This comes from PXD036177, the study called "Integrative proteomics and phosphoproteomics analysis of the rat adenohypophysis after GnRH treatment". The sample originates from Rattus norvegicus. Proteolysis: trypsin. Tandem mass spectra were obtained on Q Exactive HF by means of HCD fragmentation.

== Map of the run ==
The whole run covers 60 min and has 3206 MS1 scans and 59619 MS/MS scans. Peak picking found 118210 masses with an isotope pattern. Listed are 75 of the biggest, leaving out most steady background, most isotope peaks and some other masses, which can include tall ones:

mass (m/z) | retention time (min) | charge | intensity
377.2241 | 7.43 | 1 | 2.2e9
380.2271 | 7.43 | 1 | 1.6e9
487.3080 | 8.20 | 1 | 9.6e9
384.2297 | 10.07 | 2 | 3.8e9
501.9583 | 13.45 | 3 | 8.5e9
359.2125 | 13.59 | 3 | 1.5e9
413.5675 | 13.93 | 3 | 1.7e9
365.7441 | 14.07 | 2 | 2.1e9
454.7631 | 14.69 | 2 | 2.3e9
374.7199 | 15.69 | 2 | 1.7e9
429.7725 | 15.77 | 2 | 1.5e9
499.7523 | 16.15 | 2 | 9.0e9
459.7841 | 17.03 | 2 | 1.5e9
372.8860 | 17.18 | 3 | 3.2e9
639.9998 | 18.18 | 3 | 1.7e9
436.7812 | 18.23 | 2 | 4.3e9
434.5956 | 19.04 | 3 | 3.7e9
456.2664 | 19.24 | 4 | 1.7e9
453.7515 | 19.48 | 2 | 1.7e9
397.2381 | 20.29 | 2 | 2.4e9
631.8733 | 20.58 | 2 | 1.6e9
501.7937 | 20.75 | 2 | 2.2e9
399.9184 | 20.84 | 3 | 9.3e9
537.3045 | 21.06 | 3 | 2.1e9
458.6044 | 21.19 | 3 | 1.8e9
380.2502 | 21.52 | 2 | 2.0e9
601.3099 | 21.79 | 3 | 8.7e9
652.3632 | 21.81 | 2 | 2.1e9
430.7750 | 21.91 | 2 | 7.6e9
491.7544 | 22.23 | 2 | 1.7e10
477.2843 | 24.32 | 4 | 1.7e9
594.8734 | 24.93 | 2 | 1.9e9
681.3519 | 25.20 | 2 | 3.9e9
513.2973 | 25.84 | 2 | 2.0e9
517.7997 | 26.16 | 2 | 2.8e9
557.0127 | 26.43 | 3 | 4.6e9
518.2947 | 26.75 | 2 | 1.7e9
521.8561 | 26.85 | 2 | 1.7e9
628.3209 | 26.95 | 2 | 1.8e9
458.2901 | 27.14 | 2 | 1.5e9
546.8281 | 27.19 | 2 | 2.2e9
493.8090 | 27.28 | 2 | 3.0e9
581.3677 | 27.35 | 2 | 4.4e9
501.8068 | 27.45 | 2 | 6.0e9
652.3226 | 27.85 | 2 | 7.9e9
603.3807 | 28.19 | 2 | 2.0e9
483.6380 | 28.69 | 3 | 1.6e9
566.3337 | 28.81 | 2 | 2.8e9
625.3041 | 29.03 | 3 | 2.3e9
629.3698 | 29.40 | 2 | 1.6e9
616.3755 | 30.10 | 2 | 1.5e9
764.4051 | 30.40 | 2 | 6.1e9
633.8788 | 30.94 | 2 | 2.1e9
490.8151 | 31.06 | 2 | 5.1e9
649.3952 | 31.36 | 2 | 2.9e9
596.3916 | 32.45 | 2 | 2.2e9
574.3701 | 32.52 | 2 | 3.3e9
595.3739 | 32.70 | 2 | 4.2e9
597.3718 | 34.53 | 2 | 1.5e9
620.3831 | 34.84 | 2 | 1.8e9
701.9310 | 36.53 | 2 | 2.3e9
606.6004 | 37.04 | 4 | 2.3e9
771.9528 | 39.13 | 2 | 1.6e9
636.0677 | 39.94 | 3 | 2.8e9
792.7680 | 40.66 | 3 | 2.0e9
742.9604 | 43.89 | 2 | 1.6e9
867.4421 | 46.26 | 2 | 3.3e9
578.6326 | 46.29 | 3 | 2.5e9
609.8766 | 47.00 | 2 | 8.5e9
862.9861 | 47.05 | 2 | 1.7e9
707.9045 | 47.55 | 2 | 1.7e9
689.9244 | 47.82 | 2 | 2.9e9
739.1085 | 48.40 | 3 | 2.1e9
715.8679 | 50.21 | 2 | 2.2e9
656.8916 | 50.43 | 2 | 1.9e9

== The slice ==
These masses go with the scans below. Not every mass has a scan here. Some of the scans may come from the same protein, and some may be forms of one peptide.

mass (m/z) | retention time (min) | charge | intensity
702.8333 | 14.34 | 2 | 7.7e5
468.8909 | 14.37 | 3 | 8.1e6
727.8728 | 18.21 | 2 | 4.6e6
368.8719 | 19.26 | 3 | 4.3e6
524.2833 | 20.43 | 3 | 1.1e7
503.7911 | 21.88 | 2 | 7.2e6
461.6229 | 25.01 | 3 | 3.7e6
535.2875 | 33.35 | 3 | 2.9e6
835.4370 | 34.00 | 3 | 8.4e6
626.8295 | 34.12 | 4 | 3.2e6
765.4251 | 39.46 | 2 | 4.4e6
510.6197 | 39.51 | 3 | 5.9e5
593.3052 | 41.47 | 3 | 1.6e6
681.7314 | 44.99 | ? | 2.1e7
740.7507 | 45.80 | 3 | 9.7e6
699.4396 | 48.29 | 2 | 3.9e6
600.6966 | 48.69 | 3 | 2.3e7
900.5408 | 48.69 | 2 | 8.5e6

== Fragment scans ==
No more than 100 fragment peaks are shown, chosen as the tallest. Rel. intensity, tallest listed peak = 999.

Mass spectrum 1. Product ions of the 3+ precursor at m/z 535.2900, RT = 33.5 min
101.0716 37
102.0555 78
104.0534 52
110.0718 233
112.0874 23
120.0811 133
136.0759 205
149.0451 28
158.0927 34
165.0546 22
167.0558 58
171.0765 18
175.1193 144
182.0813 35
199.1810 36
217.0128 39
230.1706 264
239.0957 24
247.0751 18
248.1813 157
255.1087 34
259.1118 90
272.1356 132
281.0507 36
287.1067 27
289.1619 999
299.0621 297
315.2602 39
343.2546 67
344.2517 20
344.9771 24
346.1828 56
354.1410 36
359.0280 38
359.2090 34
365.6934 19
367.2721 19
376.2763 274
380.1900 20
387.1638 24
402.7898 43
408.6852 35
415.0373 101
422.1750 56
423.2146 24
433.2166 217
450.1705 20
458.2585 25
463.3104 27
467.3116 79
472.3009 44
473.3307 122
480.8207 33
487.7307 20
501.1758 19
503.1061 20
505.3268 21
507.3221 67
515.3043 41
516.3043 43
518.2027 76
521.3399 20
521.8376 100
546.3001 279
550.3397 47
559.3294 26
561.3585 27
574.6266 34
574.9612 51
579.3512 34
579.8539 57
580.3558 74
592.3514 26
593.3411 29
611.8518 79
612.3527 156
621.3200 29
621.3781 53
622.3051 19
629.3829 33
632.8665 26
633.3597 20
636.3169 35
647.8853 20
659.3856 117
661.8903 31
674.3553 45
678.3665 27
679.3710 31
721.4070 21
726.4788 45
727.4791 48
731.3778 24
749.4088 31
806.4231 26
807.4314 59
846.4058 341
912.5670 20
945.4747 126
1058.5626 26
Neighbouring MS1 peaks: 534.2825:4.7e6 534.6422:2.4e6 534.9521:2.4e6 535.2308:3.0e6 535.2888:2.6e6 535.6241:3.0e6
Annotation: [(175.1193, "y1"), (289.1619, "y2"), (346.1828, "y3"), (433.2166, "y4"), (546.3001, "y5"), (659.3856, "y6"), (359.2090, "b1"), (472.3009, "b2"), (559.3294, "b3"), (674.3553, "b4"), (731.3778, "b5"), (846.4058, "b6"), (945.4747, "b7"), (1058.5626, "b8"), (158.0927, "y1-NH3"), (272.1356, "y2-NH3"), (102.0555, "imm E"), (112.0874, "imm R-NH3"), (230.1706, "tag ion")]
Proposed peptide: [TMT6plex]-EISDGDVIISGNR
Assignment confidence: very high
Protein: Receptor protein-tyrosine kinase (Egfr, A0ABK0LZB0)

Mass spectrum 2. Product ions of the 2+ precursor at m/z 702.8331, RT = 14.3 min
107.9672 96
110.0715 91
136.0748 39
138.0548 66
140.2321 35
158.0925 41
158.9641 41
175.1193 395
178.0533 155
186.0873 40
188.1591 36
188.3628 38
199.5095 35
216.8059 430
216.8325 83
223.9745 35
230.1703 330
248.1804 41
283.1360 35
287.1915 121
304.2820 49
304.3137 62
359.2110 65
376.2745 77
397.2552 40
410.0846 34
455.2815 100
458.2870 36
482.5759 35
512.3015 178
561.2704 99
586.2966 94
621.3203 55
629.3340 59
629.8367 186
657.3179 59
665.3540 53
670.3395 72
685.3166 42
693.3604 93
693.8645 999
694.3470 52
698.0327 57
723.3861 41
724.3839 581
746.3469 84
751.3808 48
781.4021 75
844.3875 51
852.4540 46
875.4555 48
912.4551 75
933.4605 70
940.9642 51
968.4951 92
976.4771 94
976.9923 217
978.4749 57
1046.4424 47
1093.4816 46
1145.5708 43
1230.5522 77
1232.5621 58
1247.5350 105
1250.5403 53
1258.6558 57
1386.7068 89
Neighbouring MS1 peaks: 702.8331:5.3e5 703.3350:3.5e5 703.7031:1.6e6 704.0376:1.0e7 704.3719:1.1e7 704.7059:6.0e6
Annotation: [(175.1193, "y1"), (844.3875, "y6"), (1046.4424, "y8"), (359.2110, "b1"), (561.2704, "b3"), (933.4605, "b6"), (1093.4816, "b7"), (1230.5522, "b8"), (158.0925, "y1-NH3"), (110.0715, "imm H"), (230.1703, "tag ion")]
Proposed peptide: [TMT6plex]-ESDC[Carbamidomethyl]LVC[Carbamidomethyl]HR
Assignment confidence: high
Protein: Receptor protein-tyrosine kinase (Egfr, A0ABK0LZB0)

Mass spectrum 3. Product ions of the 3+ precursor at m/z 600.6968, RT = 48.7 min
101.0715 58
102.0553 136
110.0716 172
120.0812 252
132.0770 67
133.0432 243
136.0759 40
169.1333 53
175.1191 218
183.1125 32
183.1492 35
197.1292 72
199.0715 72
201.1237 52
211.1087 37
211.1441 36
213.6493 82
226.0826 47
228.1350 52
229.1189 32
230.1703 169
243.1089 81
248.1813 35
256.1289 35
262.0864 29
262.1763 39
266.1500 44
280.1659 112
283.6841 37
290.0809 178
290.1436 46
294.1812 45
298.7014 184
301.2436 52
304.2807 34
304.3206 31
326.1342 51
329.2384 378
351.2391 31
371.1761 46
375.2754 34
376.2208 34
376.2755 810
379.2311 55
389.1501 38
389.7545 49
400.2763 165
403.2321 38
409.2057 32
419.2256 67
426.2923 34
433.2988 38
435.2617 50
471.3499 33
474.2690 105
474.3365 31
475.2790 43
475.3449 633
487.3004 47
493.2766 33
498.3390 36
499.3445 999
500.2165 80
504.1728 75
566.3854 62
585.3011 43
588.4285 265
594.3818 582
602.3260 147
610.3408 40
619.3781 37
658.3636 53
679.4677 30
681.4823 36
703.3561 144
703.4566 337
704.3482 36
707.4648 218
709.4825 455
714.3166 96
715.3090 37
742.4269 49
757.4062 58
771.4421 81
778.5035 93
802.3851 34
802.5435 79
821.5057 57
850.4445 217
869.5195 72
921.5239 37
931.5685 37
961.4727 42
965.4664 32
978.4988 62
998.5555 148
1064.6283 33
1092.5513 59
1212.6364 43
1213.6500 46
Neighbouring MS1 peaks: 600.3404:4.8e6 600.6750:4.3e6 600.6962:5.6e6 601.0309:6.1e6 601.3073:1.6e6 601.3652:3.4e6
Annotation: [(376.2755, "y1"), (475.3449, "y2"), (588.4285, "y3"), (703.4566, "y4"), (931.5685, "y6"), (329.2384, "b1"), (400.2763, "b2"), (499.3445, "b3"), (709.4825, "b5"), (869.5195, "b6"), (998.5555, "b7"), (301.2436, "a1"), (471.3499, "a3"), (681.4823, "a5"), (169.1333, "internal VP-CO"), (183.1492, "internal PL-CO"), (197.1292, "internal VP"), (201.1237, "internal EV-CO"), (211.1087, "internal EV-H2O"), (211.1441, "internal PL"), (229.1189, "internal EV"), (262.0864, "internal C[Carbamidomethyl]E-CO"), (290.0809, "internal C[Carbamidomethyl]E"), (371.1761, "internal PLC[Carbamidomethyl]"), (389.1501, "internal C[Carbamidomethyl]EV"), (500.2165, "internal PLC[Carbamidomethyl]E"), (504.1728, "internal C[Carbamidomethyl]EVD"), (714.3166, "internal PLC[Carbamidomethyl]EVD"), (102.0553, "imm E"), (133.0432, "imm C(cam)"), (230.1703, "tag ion")]
Proposed peptide: [TMT6plex]-VAVPLC[Carbamidomethyl]EVDLVK[TMT6plex]
Assignment confidence: very high
Protein: Synaptotagmin-17 (Syt17, Q62807)

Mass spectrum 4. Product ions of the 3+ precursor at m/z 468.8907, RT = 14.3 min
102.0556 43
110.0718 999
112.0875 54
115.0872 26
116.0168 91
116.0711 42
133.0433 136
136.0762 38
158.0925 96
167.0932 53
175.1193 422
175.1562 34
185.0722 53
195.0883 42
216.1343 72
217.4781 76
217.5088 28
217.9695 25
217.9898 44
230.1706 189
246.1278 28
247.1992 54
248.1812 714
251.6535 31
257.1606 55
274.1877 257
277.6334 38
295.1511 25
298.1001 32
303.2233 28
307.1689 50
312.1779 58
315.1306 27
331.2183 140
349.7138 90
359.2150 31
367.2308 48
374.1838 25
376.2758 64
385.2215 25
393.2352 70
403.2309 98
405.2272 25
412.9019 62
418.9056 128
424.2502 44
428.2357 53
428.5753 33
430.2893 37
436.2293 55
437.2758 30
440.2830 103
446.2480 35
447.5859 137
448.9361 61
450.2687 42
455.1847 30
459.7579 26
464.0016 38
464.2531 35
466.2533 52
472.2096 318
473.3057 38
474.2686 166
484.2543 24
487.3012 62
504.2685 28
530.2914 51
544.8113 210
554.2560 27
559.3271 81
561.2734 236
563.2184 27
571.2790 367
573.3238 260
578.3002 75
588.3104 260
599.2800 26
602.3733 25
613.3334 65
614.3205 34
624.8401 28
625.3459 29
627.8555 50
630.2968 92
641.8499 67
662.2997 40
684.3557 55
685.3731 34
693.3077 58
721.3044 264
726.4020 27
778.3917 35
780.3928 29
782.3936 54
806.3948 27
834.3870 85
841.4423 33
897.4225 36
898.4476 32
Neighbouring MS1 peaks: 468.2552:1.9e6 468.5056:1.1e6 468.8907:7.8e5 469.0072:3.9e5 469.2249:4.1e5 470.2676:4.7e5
The same neutral mass as scan 2, in a different charge state and at about the same time. Recurring here: scan 2's b1, b3 and y1.
Annotation: [(175.1193, "y1"), (312.1779, "y2"), (472.2096, "y3"), (571.2790, "y4"), (684.3557, "y5"), (359.2150, "b1"), (446.2480, "b2"), (561.2734, "b3"), (721.3044, "b4"), (834.3870, "b5"), (158.0925, "y1-NH3"), (295.1511, "y2-NH3"), (455.1847, "y3-NH3"), (554.2560, "y4-NH3"), (277.6334, "y4-NH3(2+)"), (428.2357, "b2-H2O"), (331.2183, "a1"), (693.3077, "a4"), (806.3948, "a5"), (102.0556, "imm E"), (110.0718, "imm H"), (112.0875, "imm R-NH3"), (133.0433, "imm C(cam)"), (230.1706, "tag ion")]
Proposed peptide: [TMT6plex]-ESDC[Carbamidomethyl]LVC[Carbamidomethyl]HR
Assignment confidence: very high
Protein: Receptor protein-tyrosine kinase (Egfr, A0ABK0LZB0)

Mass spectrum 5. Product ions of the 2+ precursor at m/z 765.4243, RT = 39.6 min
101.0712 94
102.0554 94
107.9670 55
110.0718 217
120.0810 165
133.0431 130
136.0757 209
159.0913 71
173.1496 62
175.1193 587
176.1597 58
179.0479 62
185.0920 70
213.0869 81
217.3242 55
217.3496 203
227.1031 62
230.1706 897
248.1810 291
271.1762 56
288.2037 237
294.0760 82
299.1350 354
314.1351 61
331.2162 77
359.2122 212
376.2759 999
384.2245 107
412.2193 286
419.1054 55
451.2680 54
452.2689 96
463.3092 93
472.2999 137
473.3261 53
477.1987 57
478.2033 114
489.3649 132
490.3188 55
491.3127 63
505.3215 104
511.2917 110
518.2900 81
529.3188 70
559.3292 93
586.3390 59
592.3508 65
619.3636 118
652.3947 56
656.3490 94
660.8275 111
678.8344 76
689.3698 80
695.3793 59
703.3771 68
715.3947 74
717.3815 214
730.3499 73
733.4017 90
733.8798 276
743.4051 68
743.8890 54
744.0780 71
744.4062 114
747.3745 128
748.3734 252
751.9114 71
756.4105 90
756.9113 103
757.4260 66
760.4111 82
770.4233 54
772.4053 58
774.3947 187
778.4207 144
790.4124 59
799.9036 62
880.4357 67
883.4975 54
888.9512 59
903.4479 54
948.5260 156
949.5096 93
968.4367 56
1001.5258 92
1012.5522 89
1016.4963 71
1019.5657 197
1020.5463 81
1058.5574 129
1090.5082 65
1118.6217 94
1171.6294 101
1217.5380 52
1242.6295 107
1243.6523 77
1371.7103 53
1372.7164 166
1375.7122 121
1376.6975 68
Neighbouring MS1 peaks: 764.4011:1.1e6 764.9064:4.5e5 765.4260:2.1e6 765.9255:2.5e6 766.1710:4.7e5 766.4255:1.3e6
Annotation: [(175.1193, "y1"), (288.2037, "y2"), (518.2900, "y4"), (760.4111, "y6"), (1001.5258, "y9"), (1058.5574, "y10"), (1171.6294, "y11"), (359.2122, "b1"), (472.2999, "b2"), (529.3188, "b3"), (770.4233, "b6"), (883.4975, "b7"), (1012.5522, "b8"), (1242.6295, "b10"), (271.1762, "y2-NH3"), (743.4051, "y6-NH3"), (695.3793, "b5-H2O"), (331.2162, "a1"), (756.4105, "precursor-H2O(2+)"), (756.9113, "precursor-NH3(2+)"), (102.0554, "imm E"), (230.1706, "tag ion")]
Proposed peptide: [TMT6plex]-ELGPSGIETELR
Assignment confidence: very high
Protein: WD repeat domain 36 (Wdr36, F1MA04)

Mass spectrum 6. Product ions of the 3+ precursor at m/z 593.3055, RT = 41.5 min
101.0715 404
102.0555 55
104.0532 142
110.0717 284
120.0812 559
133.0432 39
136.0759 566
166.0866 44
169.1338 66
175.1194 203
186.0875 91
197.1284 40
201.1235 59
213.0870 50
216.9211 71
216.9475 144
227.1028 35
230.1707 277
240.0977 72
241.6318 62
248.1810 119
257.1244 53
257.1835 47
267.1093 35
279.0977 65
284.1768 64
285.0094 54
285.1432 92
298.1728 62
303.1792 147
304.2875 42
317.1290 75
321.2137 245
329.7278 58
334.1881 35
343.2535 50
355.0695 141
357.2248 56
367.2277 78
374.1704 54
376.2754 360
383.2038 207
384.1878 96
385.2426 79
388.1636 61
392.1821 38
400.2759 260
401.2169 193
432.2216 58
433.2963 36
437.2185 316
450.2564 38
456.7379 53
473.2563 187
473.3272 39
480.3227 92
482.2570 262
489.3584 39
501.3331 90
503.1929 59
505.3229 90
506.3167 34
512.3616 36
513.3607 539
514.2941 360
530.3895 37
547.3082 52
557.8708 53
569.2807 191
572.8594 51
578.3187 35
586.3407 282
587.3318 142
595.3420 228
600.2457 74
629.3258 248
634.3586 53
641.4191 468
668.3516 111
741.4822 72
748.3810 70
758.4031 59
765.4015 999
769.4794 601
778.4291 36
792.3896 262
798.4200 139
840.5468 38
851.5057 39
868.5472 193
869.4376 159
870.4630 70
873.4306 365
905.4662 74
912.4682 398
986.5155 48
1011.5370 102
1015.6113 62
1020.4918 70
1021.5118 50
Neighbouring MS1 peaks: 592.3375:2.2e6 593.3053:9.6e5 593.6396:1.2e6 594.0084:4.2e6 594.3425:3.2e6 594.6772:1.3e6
Annotation: [(175.1194, "y1"), (401.2169, "y3"), (514.2941, "y4"), (629.3258, "y5"), (792.3896, "y6"), (905.4662, "y7"), (1020.4918, "y8"), (367.2277, "b1"), (482.2570, "b2"), (241.6318, "b2(2+)"), (595.3420, "b3"), (298.1728, "b3(2+)"), (758.4031, "b4"), (873.4306, "b5"), (437.2185, "b5(2+)"), (986.5155, "b6"), (383.2038, "y3-H2O"), (384.1878, "y3-NH3"), (392.1821, "internal DLY"), (102.0555, "imm E"), (110.0717, "imm H"), (136.0759, "imm Y"), (230.1707, "tag ion")]
Proposed peptide: [TMT6plex]-HDLYDIYDLPER
Assignment confidence: very high
Protein: Zinc finger CCCH type containing 10 (Zc3h10, A0A8I5ZUG4)
Probably co-isolated: [TMT6plex]-GIIQQVFPVHEQR, charge 3, m/z 594.01; its peaks: y2 303.1792, b2 400.2759, y3 432.2216, b3 513.3607, y4 569.2807, b4 641.4191, y5 668.3516, y6 765.4015, b5 769.4794, b6 868.5472, y7 912.4682, y8 1011.5370, b7 1015.6113

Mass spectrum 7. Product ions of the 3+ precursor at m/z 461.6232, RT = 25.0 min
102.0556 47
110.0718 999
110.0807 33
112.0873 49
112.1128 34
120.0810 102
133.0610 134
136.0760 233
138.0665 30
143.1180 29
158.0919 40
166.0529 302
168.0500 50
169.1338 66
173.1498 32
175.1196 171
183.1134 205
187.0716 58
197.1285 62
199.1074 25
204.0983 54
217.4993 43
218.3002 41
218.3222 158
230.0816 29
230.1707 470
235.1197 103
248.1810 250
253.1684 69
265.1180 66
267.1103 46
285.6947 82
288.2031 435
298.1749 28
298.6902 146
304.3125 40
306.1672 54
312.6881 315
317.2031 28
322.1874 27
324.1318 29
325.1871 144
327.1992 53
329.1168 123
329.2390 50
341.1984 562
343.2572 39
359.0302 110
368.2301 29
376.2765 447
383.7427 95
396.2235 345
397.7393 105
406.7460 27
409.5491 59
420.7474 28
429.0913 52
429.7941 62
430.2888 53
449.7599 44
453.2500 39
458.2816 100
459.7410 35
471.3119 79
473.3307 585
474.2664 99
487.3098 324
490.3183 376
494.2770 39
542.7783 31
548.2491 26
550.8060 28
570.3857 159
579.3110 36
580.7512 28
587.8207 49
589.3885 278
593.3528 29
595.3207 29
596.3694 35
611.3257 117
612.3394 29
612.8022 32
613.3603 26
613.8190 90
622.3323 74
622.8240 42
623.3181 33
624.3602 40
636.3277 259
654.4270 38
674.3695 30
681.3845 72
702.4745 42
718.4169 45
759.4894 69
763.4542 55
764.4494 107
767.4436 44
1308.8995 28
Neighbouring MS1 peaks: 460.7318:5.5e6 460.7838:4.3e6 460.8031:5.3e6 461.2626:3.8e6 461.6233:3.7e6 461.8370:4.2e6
Annotation: [(376.2765, "y1"), (490.3183, "y2"), (589.3885, "y3"), (702.4745, "y4"), (759.4894, "y5"), (317.2031, "b1"), (430.2888, "b2"), (487.3098, "b3"), (624.3602, "b4"), (312.6881, "b4(2+)"), (681.3845, "b5"), (341.1984, "b5(2+)"), (397.7393, "b6(2+)"), (596.3694, "a4"), (110.0718, "imm H"), (230.1707, "tag ion")]
Proposed peptide: [TMT6plex]-SLGHGLVNK[TMT6plex]
Assignment confidence: very high
Protein: WD repeat domain 36 (Wdr36, F1MA04)

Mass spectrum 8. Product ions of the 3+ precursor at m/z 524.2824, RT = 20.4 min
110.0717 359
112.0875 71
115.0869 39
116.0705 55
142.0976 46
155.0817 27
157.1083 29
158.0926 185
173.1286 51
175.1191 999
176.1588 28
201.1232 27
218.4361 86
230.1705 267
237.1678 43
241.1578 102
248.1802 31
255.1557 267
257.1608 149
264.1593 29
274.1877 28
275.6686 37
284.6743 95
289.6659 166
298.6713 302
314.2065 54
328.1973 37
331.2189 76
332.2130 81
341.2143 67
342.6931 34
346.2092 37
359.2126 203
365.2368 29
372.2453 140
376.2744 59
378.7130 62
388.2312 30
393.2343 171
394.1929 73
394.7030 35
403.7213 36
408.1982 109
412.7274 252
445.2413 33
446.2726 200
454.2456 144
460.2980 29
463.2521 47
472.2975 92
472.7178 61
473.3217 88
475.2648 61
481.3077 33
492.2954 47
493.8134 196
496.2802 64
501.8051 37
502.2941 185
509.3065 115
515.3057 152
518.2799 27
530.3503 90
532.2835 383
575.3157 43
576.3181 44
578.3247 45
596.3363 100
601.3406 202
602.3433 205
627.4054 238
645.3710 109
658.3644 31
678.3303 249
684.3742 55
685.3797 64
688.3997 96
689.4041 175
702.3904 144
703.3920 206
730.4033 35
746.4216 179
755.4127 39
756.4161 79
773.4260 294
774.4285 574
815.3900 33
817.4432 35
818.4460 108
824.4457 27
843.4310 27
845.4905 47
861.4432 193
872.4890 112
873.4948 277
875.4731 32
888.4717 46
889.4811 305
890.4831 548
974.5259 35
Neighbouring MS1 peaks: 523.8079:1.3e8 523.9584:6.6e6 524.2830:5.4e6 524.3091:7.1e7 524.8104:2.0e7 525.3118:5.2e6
Annotation: [(376.2744, "y1"), (473.3217, "y2"), (237.1678, "y2(2+)"), (530.3503, "y3"), (627.4054, "y4"), (314.2065, "y4(2+)"), (678.3303, "b4"), (815.3900, "b5"), (408.1982, "b5(2+)"), (472.7178, "b6(2+)"), (257.1608, "y3-NH3(2+)"), (518.2799, "precursor-H2O(3+)"), (110.0717, "imm H"), (230.1705, "tag ion")]
Proposed peptide: [TMT6plex]-GFEDHEPGPK[TMT6plex]
Assignment confidence: high
Protein: Zinc finger CCCH type containing 10 (Zc3h10, A0A8I5ZUG4)

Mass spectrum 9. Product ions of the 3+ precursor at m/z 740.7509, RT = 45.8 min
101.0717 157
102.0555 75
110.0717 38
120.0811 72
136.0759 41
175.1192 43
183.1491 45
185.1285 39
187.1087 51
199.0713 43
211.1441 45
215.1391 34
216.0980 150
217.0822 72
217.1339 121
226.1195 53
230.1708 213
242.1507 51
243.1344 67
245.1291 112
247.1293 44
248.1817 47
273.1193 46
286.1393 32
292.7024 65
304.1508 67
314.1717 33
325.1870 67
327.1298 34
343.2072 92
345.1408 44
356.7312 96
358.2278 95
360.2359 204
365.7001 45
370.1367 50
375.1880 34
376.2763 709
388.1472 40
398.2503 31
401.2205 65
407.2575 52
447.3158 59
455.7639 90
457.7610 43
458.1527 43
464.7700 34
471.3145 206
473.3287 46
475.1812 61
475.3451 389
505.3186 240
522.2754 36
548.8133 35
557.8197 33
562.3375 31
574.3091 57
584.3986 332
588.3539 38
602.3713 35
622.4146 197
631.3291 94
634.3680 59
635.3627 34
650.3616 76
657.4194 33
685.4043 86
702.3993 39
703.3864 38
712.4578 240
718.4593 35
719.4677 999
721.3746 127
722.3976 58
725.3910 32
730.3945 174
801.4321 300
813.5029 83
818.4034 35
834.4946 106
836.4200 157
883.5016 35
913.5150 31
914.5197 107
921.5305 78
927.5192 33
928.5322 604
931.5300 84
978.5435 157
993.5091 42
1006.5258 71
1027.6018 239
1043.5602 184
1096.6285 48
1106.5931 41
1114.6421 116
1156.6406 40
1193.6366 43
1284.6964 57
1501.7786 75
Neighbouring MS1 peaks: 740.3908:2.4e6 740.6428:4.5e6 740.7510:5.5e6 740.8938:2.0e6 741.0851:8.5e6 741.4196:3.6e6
Annotation: [(376.2763, "y1"), (475.3451, "y2"), (622.4146, "y3"), (719.4677, "y4"), (360.2359, "y4(2+)"), (834.4946, "y5"), (921.5305, "y6"), (978.5435, "y7"), (1193.6366, "y9"), (358.2278, "b1"), (471.3145, "b2"), (584.3986, "b3"), (712.4578, "b4"), (813.5029, "b5"), (928.5322, "b6"), (1027.6018, "b7"), (1114.6421, "b8"), (1501.7786, "b12"), (1096.6285, "b8-H2O"), (187.1087, "internal VS"), (199.0713, "internal TD-H2O"), (216.0980, "internal SQ"), (217.0822, "internal TD"), (217.1339, "internal PF-CO"), (242.1507, "internal LQ"), (245.1291, "internal PF"), (273.1193, "internal SQG"), (327.1298, "internal QTD-H2O"), (345.1408, "internal QTD"), (388.1472, "internal QGSD"), (101.0717, "imm Q"), (120.0811, "imm F"), (230.1708, "tag ion")]
Proposed peptide: [TMT6plex]-QLLQTDVSQGSDPFVK[TMT6plex]
Assignment confidence: very high
Protein: Synaptotagmin-17 (Syt17, Q62807)
Probably co-isolated: [TMT6plex]-TQDGVALEIQPLNSQEGLDSEEK[TMT6plex], charge 4, m/z 740.39; its peaks: y2 505.3186, b3 574.3091, b4 631.3291, b5 730.3945, b6 801.4321, y5 836.4200, b7 914.5197, y7 1006.5258, b8 1043.5602, b9 1156.6406, b10 1284.6964

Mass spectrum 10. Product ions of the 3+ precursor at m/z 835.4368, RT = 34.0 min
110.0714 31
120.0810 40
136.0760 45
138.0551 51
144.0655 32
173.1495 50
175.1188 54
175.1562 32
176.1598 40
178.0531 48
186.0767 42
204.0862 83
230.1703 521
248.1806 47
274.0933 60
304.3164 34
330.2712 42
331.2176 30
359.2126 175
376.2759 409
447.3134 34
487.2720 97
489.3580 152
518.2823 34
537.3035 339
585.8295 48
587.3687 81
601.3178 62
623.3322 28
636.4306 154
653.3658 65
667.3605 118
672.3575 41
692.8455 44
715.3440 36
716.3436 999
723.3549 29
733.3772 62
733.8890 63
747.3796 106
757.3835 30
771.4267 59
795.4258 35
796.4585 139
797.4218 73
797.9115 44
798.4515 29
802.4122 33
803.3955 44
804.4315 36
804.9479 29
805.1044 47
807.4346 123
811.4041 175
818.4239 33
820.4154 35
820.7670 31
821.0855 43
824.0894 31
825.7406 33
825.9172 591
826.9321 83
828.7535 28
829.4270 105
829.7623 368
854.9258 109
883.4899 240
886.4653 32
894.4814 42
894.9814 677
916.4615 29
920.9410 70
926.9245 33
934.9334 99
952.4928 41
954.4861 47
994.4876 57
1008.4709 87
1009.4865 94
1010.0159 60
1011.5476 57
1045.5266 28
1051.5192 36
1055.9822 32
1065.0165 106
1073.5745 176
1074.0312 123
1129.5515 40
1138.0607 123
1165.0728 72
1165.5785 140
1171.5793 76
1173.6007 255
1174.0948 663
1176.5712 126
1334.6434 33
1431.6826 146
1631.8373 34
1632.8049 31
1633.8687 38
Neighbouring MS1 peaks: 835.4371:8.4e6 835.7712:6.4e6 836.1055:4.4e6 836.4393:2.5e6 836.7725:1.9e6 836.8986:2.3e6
Annotation: [(376.2759, "y1"), (489.3580, "y2"), (636.4306, "y3"), (796.4585, "y4"), (883.4899, "y5"), (1011.5476, "y6"), (1171.5793, "y7"), (1334.6434, "y8"), (894.9814, "y10(2+)"), (952.4928, "y11(2+)"), (359.2126, "b1"), (487.2720, "b2"), (601.3178, "b3"), (716.3436, "b4"), (537.3035, "b5(2+)"), (585.8295, "b6(2+)"), (667.3605, "b7(2+)"), (747.3796, "b8(2+)"), (811.4041, "b9(2+)"), (854.9258, "b10(2+)"), (934.9334, "b11(2+)"), (1008.4709, "b12(2+)"), (1065.0165, "b13(2+)"), (886.4653, "y10-NH3(2+)"), (331.2176, "a1"), (829.4270, "precursor-H2O(3+)"), (829.7623, "precursor-NH3(3+)"), (120.0810, "imm F"), (136.0760, "imm Y"), (230.1703, "tag ion")]
Proposed peptide: [TMT6plex]-EQNDK[TMT6plex]PYC[Carbamidomethyl]QSC[Carbamidomethyl]FLK[TMT6plex]
Assignment confidence: very high
Protein: Paxillin (Pxn, Q66H76)

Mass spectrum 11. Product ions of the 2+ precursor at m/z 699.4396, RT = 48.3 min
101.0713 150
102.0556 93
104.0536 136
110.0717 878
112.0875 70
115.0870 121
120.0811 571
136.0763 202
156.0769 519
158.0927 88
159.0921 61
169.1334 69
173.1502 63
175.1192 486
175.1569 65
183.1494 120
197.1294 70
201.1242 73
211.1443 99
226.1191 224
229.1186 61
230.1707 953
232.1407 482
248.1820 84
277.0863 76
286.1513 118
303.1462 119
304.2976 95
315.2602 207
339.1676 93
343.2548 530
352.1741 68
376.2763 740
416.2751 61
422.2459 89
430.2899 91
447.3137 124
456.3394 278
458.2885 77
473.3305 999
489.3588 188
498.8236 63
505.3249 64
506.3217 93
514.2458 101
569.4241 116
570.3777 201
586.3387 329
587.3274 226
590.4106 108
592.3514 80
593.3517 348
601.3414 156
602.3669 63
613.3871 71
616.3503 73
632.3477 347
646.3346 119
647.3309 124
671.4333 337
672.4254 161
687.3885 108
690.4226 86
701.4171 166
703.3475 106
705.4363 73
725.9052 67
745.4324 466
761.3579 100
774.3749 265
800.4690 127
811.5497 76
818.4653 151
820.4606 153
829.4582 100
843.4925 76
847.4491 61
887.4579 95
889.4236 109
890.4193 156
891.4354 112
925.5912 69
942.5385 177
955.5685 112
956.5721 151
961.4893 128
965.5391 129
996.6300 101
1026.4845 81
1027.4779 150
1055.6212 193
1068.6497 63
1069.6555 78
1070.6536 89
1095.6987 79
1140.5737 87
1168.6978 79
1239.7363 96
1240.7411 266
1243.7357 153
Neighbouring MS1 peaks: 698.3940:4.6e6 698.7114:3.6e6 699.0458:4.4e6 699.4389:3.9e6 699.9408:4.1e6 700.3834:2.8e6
Annotation: [(175.1192, "y1"), (587.3274, "y5"), (829.4582, "y7"), (942.5385, "y8"), (1055.6212, "y9"), (343.2548, "b1"), (456.3394, "b2"), (569.4241, "b3"), (811.5497, "b5"), (925.5912, "b6"), (996.6300, "b7"), (1095.6987, "b8"), (158.0927, "y1-NH3"), (286.1513, "y2-NH3"), (315.2602, "a1"), (101.0713, "imm Q"), (102.0556, "imm E"), (112.0875, "imm R-NH3"), (230.1707, "tag ion")]
Proposed peptide: [TMT6plex]-LLLELNAVQR
Assignment confidence: very high
Protein: Paxillin (Pxn, Q66H76)

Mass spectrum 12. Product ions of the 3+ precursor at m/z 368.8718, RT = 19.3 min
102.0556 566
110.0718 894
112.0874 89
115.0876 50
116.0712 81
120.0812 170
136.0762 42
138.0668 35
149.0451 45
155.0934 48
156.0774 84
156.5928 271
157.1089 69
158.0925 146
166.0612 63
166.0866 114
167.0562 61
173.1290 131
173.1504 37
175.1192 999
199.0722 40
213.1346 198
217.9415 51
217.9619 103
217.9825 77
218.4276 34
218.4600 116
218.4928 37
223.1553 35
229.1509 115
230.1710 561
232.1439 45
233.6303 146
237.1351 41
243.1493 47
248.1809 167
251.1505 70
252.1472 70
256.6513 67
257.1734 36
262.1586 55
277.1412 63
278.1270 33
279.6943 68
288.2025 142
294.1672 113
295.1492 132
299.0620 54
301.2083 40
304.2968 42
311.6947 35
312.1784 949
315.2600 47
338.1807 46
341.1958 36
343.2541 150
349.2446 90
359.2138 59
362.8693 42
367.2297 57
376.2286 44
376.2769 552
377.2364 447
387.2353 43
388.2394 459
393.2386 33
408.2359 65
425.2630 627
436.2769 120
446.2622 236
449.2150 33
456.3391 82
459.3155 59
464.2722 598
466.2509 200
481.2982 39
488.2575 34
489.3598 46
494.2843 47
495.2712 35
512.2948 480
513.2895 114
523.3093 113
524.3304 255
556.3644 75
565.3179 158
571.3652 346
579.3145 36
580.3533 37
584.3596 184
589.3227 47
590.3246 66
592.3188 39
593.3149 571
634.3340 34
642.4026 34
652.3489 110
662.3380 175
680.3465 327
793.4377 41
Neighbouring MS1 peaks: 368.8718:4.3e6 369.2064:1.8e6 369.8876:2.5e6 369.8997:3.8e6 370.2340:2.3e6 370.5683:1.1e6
Annotation: [(175.1192, "y1"), (312.1784, "y2"), (156.5928, "y2(2+)"), (425.2630, "y3"), (213.1346, "y3(2+)"), (512.2948, "y4"), (256.6513, "y4(2+)"), (377.2364, "b1"), (464.2722, "b2"), (593.3149, "b3"), (680.3465, "b4"), (793.4377, "b5"), (157.1089, "y1-H2O"), (158.0925, "y1-NH3"), (294.1672, "y2-H2O"), (295.1492, "y2-NH3"), (408.2359, "y3-NH3"), (494.2843, "y4-H2O"), (495.2712, "y4-NH3"), (446.2622, "b2-H2O"), (662.3380, "b4-H2O"), (349.2446, "a1"), (436.2769, "a2"), (565.3179, "a3"), (652.3489, "a4"), (362.8693, "precursor-H2O(3+)"), (223.1553, "internal LH-CO"), (251.1505, "internal LH"), (338.1807, "internal SLH"), (102.0556, "imm E"), (110.0718, "imm H"), (112.0874, "imm R-NH3"), (120.0812, "imm F"), (230.1710, "tag ion")]
Proposed peptide: [TMT6plex]-FSESLHR
Assignment confidence: high
Protein: Exocyst complex component 6 (Exoc6, O54923)

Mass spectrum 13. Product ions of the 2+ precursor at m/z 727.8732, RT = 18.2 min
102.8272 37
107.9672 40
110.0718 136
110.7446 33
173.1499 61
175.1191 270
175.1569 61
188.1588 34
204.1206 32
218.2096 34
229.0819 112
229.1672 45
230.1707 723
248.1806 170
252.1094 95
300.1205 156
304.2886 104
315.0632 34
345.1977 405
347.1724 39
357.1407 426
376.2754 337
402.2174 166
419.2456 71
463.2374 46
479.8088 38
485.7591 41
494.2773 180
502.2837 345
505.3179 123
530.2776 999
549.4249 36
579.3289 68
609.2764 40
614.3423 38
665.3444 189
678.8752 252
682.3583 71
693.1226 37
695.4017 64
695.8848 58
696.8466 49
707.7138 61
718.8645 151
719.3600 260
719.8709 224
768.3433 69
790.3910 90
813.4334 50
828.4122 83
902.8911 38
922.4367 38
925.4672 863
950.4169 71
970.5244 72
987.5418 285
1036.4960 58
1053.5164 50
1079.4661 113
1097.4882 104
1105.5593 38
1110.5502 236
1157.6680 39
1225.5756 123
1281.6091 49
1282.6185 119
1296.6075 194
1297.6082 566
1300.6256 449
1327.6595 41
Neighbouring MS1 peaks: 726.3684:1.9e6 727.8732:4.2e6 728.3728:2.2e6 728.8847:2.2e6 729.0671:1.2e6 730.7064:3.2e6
Annotation: [(376.2754, "y1"), (505.3179, "y2"), (665.3444, "y3"), (828.4122, "y4"), (925.4672, "y5"), (463.2374, "y5(2+)"), (1053.5164, "y6"), (1110.5502, "y7"), (345.1977, "b1"), (402.2174, "b2"), (530.2776, "b3"), (790.3910, "b5"), (950.4169, "b6"), (1079.4661, "b7"), (1036.4960, "y6-NH3"), (502.2837, "a3"), (718.8645, "precursor-H2O(2+)"), (719.3600, "precursor-NH3(2+)"), (230.1707, "tag ion")]
Proposed peptide: [TMT6plex]-DGQPYC[Carbamidomethyl]EK[TMT6plex]
Assignment confidence: very high
Protein: Paxillin (Pxn, Q66H76)

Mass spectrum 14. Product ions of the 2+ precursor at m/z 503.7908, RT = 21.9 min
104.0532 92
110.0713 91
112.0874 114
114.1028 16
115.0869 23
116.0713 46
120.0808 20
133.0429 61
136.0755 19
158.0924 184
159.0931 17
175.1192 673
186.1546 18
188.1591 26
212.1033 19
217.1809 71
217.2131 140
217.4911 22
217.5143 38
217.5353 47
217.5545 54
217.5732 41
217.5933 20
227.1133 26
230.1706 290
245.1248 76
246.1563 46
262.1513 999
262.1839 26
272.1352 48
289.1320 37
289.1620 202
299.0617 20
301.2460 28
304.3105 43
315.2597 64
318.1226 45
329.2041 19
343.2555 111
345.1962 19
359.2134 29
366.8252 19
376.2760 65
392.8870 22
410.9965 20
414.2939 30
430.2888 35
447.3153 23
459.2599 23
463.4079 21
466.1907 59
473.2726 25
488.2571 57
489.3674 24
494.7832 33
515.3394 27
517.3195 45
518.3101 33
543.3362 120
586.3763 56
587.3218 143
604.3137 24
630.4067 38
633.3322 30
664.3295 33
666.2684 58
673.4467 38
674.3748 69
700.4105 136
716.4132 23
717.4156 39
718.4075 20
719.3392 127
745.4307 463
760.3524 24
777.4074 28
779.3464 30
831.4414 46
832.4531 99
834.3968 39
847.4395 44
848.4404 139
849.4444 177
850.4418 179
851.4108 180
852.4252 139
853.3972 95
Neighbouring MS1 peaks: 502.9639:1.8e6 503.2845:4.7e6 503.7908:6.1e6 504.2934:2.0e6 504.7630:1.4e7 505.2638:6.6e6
Annotation: [(175.1192, "y1"), (262.1513, "y2"), (664.3295, "y6"), (343.2555, "b1"), (430.2888, "b2"), (517.3195, "b3"), (630.4067, "b4"), (745.4307, "b5"), (158.0924, "y1-NH3"), (245.1248, "y2-NH3"), (315.2597, "a1"), (494.7832, "precursor-H2O(2+)"), (112.0874, "imm R-NH3"), (230.1706, "tag ion")]
Proposed peptide: [TMT6plex]-ISSLDSR
Assignment confidence: moderate
Protein: Synaptotagmin-17 (Syt17, Q62807), if the peptide is right

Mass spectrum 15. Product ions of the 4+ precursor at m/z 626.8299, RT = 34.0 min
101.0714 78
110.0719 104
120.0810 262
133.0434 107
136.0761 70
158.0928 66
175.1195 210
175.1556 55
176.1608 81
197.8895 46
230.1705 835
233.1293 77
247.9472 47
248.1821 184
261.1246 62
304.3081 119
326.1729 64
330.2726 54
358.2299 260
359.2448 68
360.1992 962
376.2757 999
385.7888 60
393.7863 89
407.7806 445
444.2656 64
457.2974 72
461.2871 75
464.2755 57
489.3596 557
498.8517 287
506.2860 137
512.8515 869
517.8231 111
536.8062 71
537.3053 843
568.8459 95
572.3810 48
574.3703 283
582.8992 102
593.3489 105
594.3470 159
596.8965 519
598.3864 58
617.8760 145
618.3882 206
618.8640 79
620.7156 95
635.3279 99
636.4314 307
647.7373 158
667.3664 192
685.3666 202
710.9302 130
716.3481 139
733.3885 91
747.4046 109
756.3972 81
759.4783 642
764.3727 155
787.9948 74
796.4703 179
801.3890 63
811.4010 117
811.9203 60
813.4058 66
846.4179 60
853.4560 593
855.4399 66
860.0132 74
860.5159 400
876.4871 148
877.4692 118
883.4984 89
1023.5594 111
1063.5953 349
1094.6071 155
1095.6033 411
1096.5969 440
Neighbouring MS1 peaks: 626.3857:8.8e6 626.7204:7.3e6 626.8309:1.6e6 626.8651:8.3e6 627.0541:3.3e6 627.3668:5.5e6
Same neutral mass as scan 10, at another charge and at about the same time. The peaks in common include scan 10's b5(2+), b7(2+), b9(2+), y1, y2, y3, y4 and y5.
Annotation: [(376.2757, "y1"), (489.3596, "y2"), (636.4314, "y3"), (796.4703, "y4"), (883.4984, "y5"), (506.2860, "y6(2+)"), (635.3279, "y11(3+)"), (716.3481, "b4"), (537.3053, "b5(2+)"), (667.3664, "b7(2+)"), (811.4010, "b9(2+)"), (359.2448, "y1-NH3"), (846.4179, "b10-NH3(2+)"), (618.3882, "internal K[TMT6plex]PY"), (101.0714, "imm Q"), (120.0810, "imm F"), (133.0434, "imm C(cam)"), (136.0761, "imm Y"), (230.1705, "tag ion")]
Proposed peptide: [TMT6plex]-EQNDK[TMT6plex]PYC[Carbamidomethyl]QSC[Carbamidomethyl]FLK[TMT6plex]
Assignment confidence: very high
Protein: Paxillin (Pxn, Q66H76)
Probably co-isolated: [TMT6plex]-QVK[TMT6plex]PLPAPLDGQR, charge 3, m/z 626.39; its peaks: y1 175.1195, y3 360.1992, b2 457.2974, y6 685.3666, y8 853.4560, y10 1063.5953

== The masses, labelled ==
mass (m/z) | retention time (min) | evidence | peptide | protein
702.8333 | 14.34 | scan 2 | [TMT6plex]-ESDC[Carbamidomethyl]LVC[Carbamidomethyl]HR | Egfr
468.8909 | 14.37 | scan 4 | [TMT6plex]-ESDC[Carbamidomethyl]LVC[Carbamidomethyl]HR | Egfr
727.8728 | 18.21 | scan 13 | [TMT6plex]-DGQPYC[Carbamidomethyl]EK[TMT6plex] | Pxn
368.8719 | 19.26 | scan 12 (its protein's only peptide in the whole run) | [TMT6plex]-FSESLHR | Exoc6 (rests on one peptide)
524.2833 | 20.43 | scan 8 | [TMT6plex]-GFEDHEPGPK[TMT6plex] | Zc3h10
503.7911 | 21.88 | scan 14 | [TMT6plex]-ISSLDSR (uncertain) | Syt17, if the peptide is right
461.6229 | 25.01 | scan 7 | [TMT6plex]-SLGHGLVNK[TMT6plex] | Wdr36
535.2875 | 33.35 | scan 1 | [TMT6plex]-EISDGDVIISGNR | Egfr
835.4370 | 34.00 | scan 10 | [TMT6plex]-EQNDK[TMT6plex]PYC[Carbamidomethyl]QSC[Carbamidomethyl]FLK[TMT6plex] | Pxn
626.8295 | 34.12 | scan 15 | [TMT6plex]-EQNDK[TMT6plex]PYC[Carbamidomethyl]QSC[Carbamidomethyl]FLK[TMT6plex] | Pxn
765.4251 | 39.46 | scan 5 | [TMT6plex]-ELGPSGIETELR | Wdr36
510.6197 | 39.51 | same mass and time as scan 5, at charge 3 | [TMT6plex]-ELGPSGIETELR | Wdr36
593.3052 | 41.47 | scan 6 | [TMT6plex]-HDLYDIYDLPER | Zc3h10
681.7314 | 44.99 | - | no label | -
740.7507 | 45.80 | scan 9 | [TMT6plex]-QLLQTDVSQGSDPFVK[TMT6plex] | Syt17
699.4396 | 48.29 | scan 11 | [TMT6plex]-LLLELNAVQR | Pxn
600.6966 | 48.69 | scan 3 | [TMT6plex]-VAVPLC[Carbamidomethyl]EVDLVK[TMT6plex] | Syt17
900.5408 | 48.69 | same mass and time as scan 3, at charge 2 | [TMT6plex]-VAVPLC[Carbamidomethyl]EVDLVK[TMT6plex] | Syt17

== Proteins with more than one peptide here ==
- Scans 1, 2 and 4: 2 peptides of Receptor protein-tyrosine kinase (Egfr, A0ABK0LZB0). These scans cover residues 250-258 and 460-472 of its 1214 residues.
- Scans 3 and 9: 2 peptides of Synaptotagmin-17 (Syt17, Q62807). These scans cover residues 293-304 and 347-362 of its 474 residues. Scan 14 may belong here too.
- Scans 5 and 7: 2 peptides of WD repeat domain 36 (Wdr36, F1MA04). These scans cover residues 364-372 and 796-807 of its 898 residues.
- Scans 6 and 8: 2 peptides of Zinc finger CCCH type containing 10 (Zc3h10, A0A8I5ZUG4). These scans cover residues 258-279 of its 505 residues.
- Scans 10, 11, 13 and 15: 3 peptides of Paxillin (Pxn, Q66H76). These scans cover residues 148-157, 395-402 and 570-583 of its 586 residues.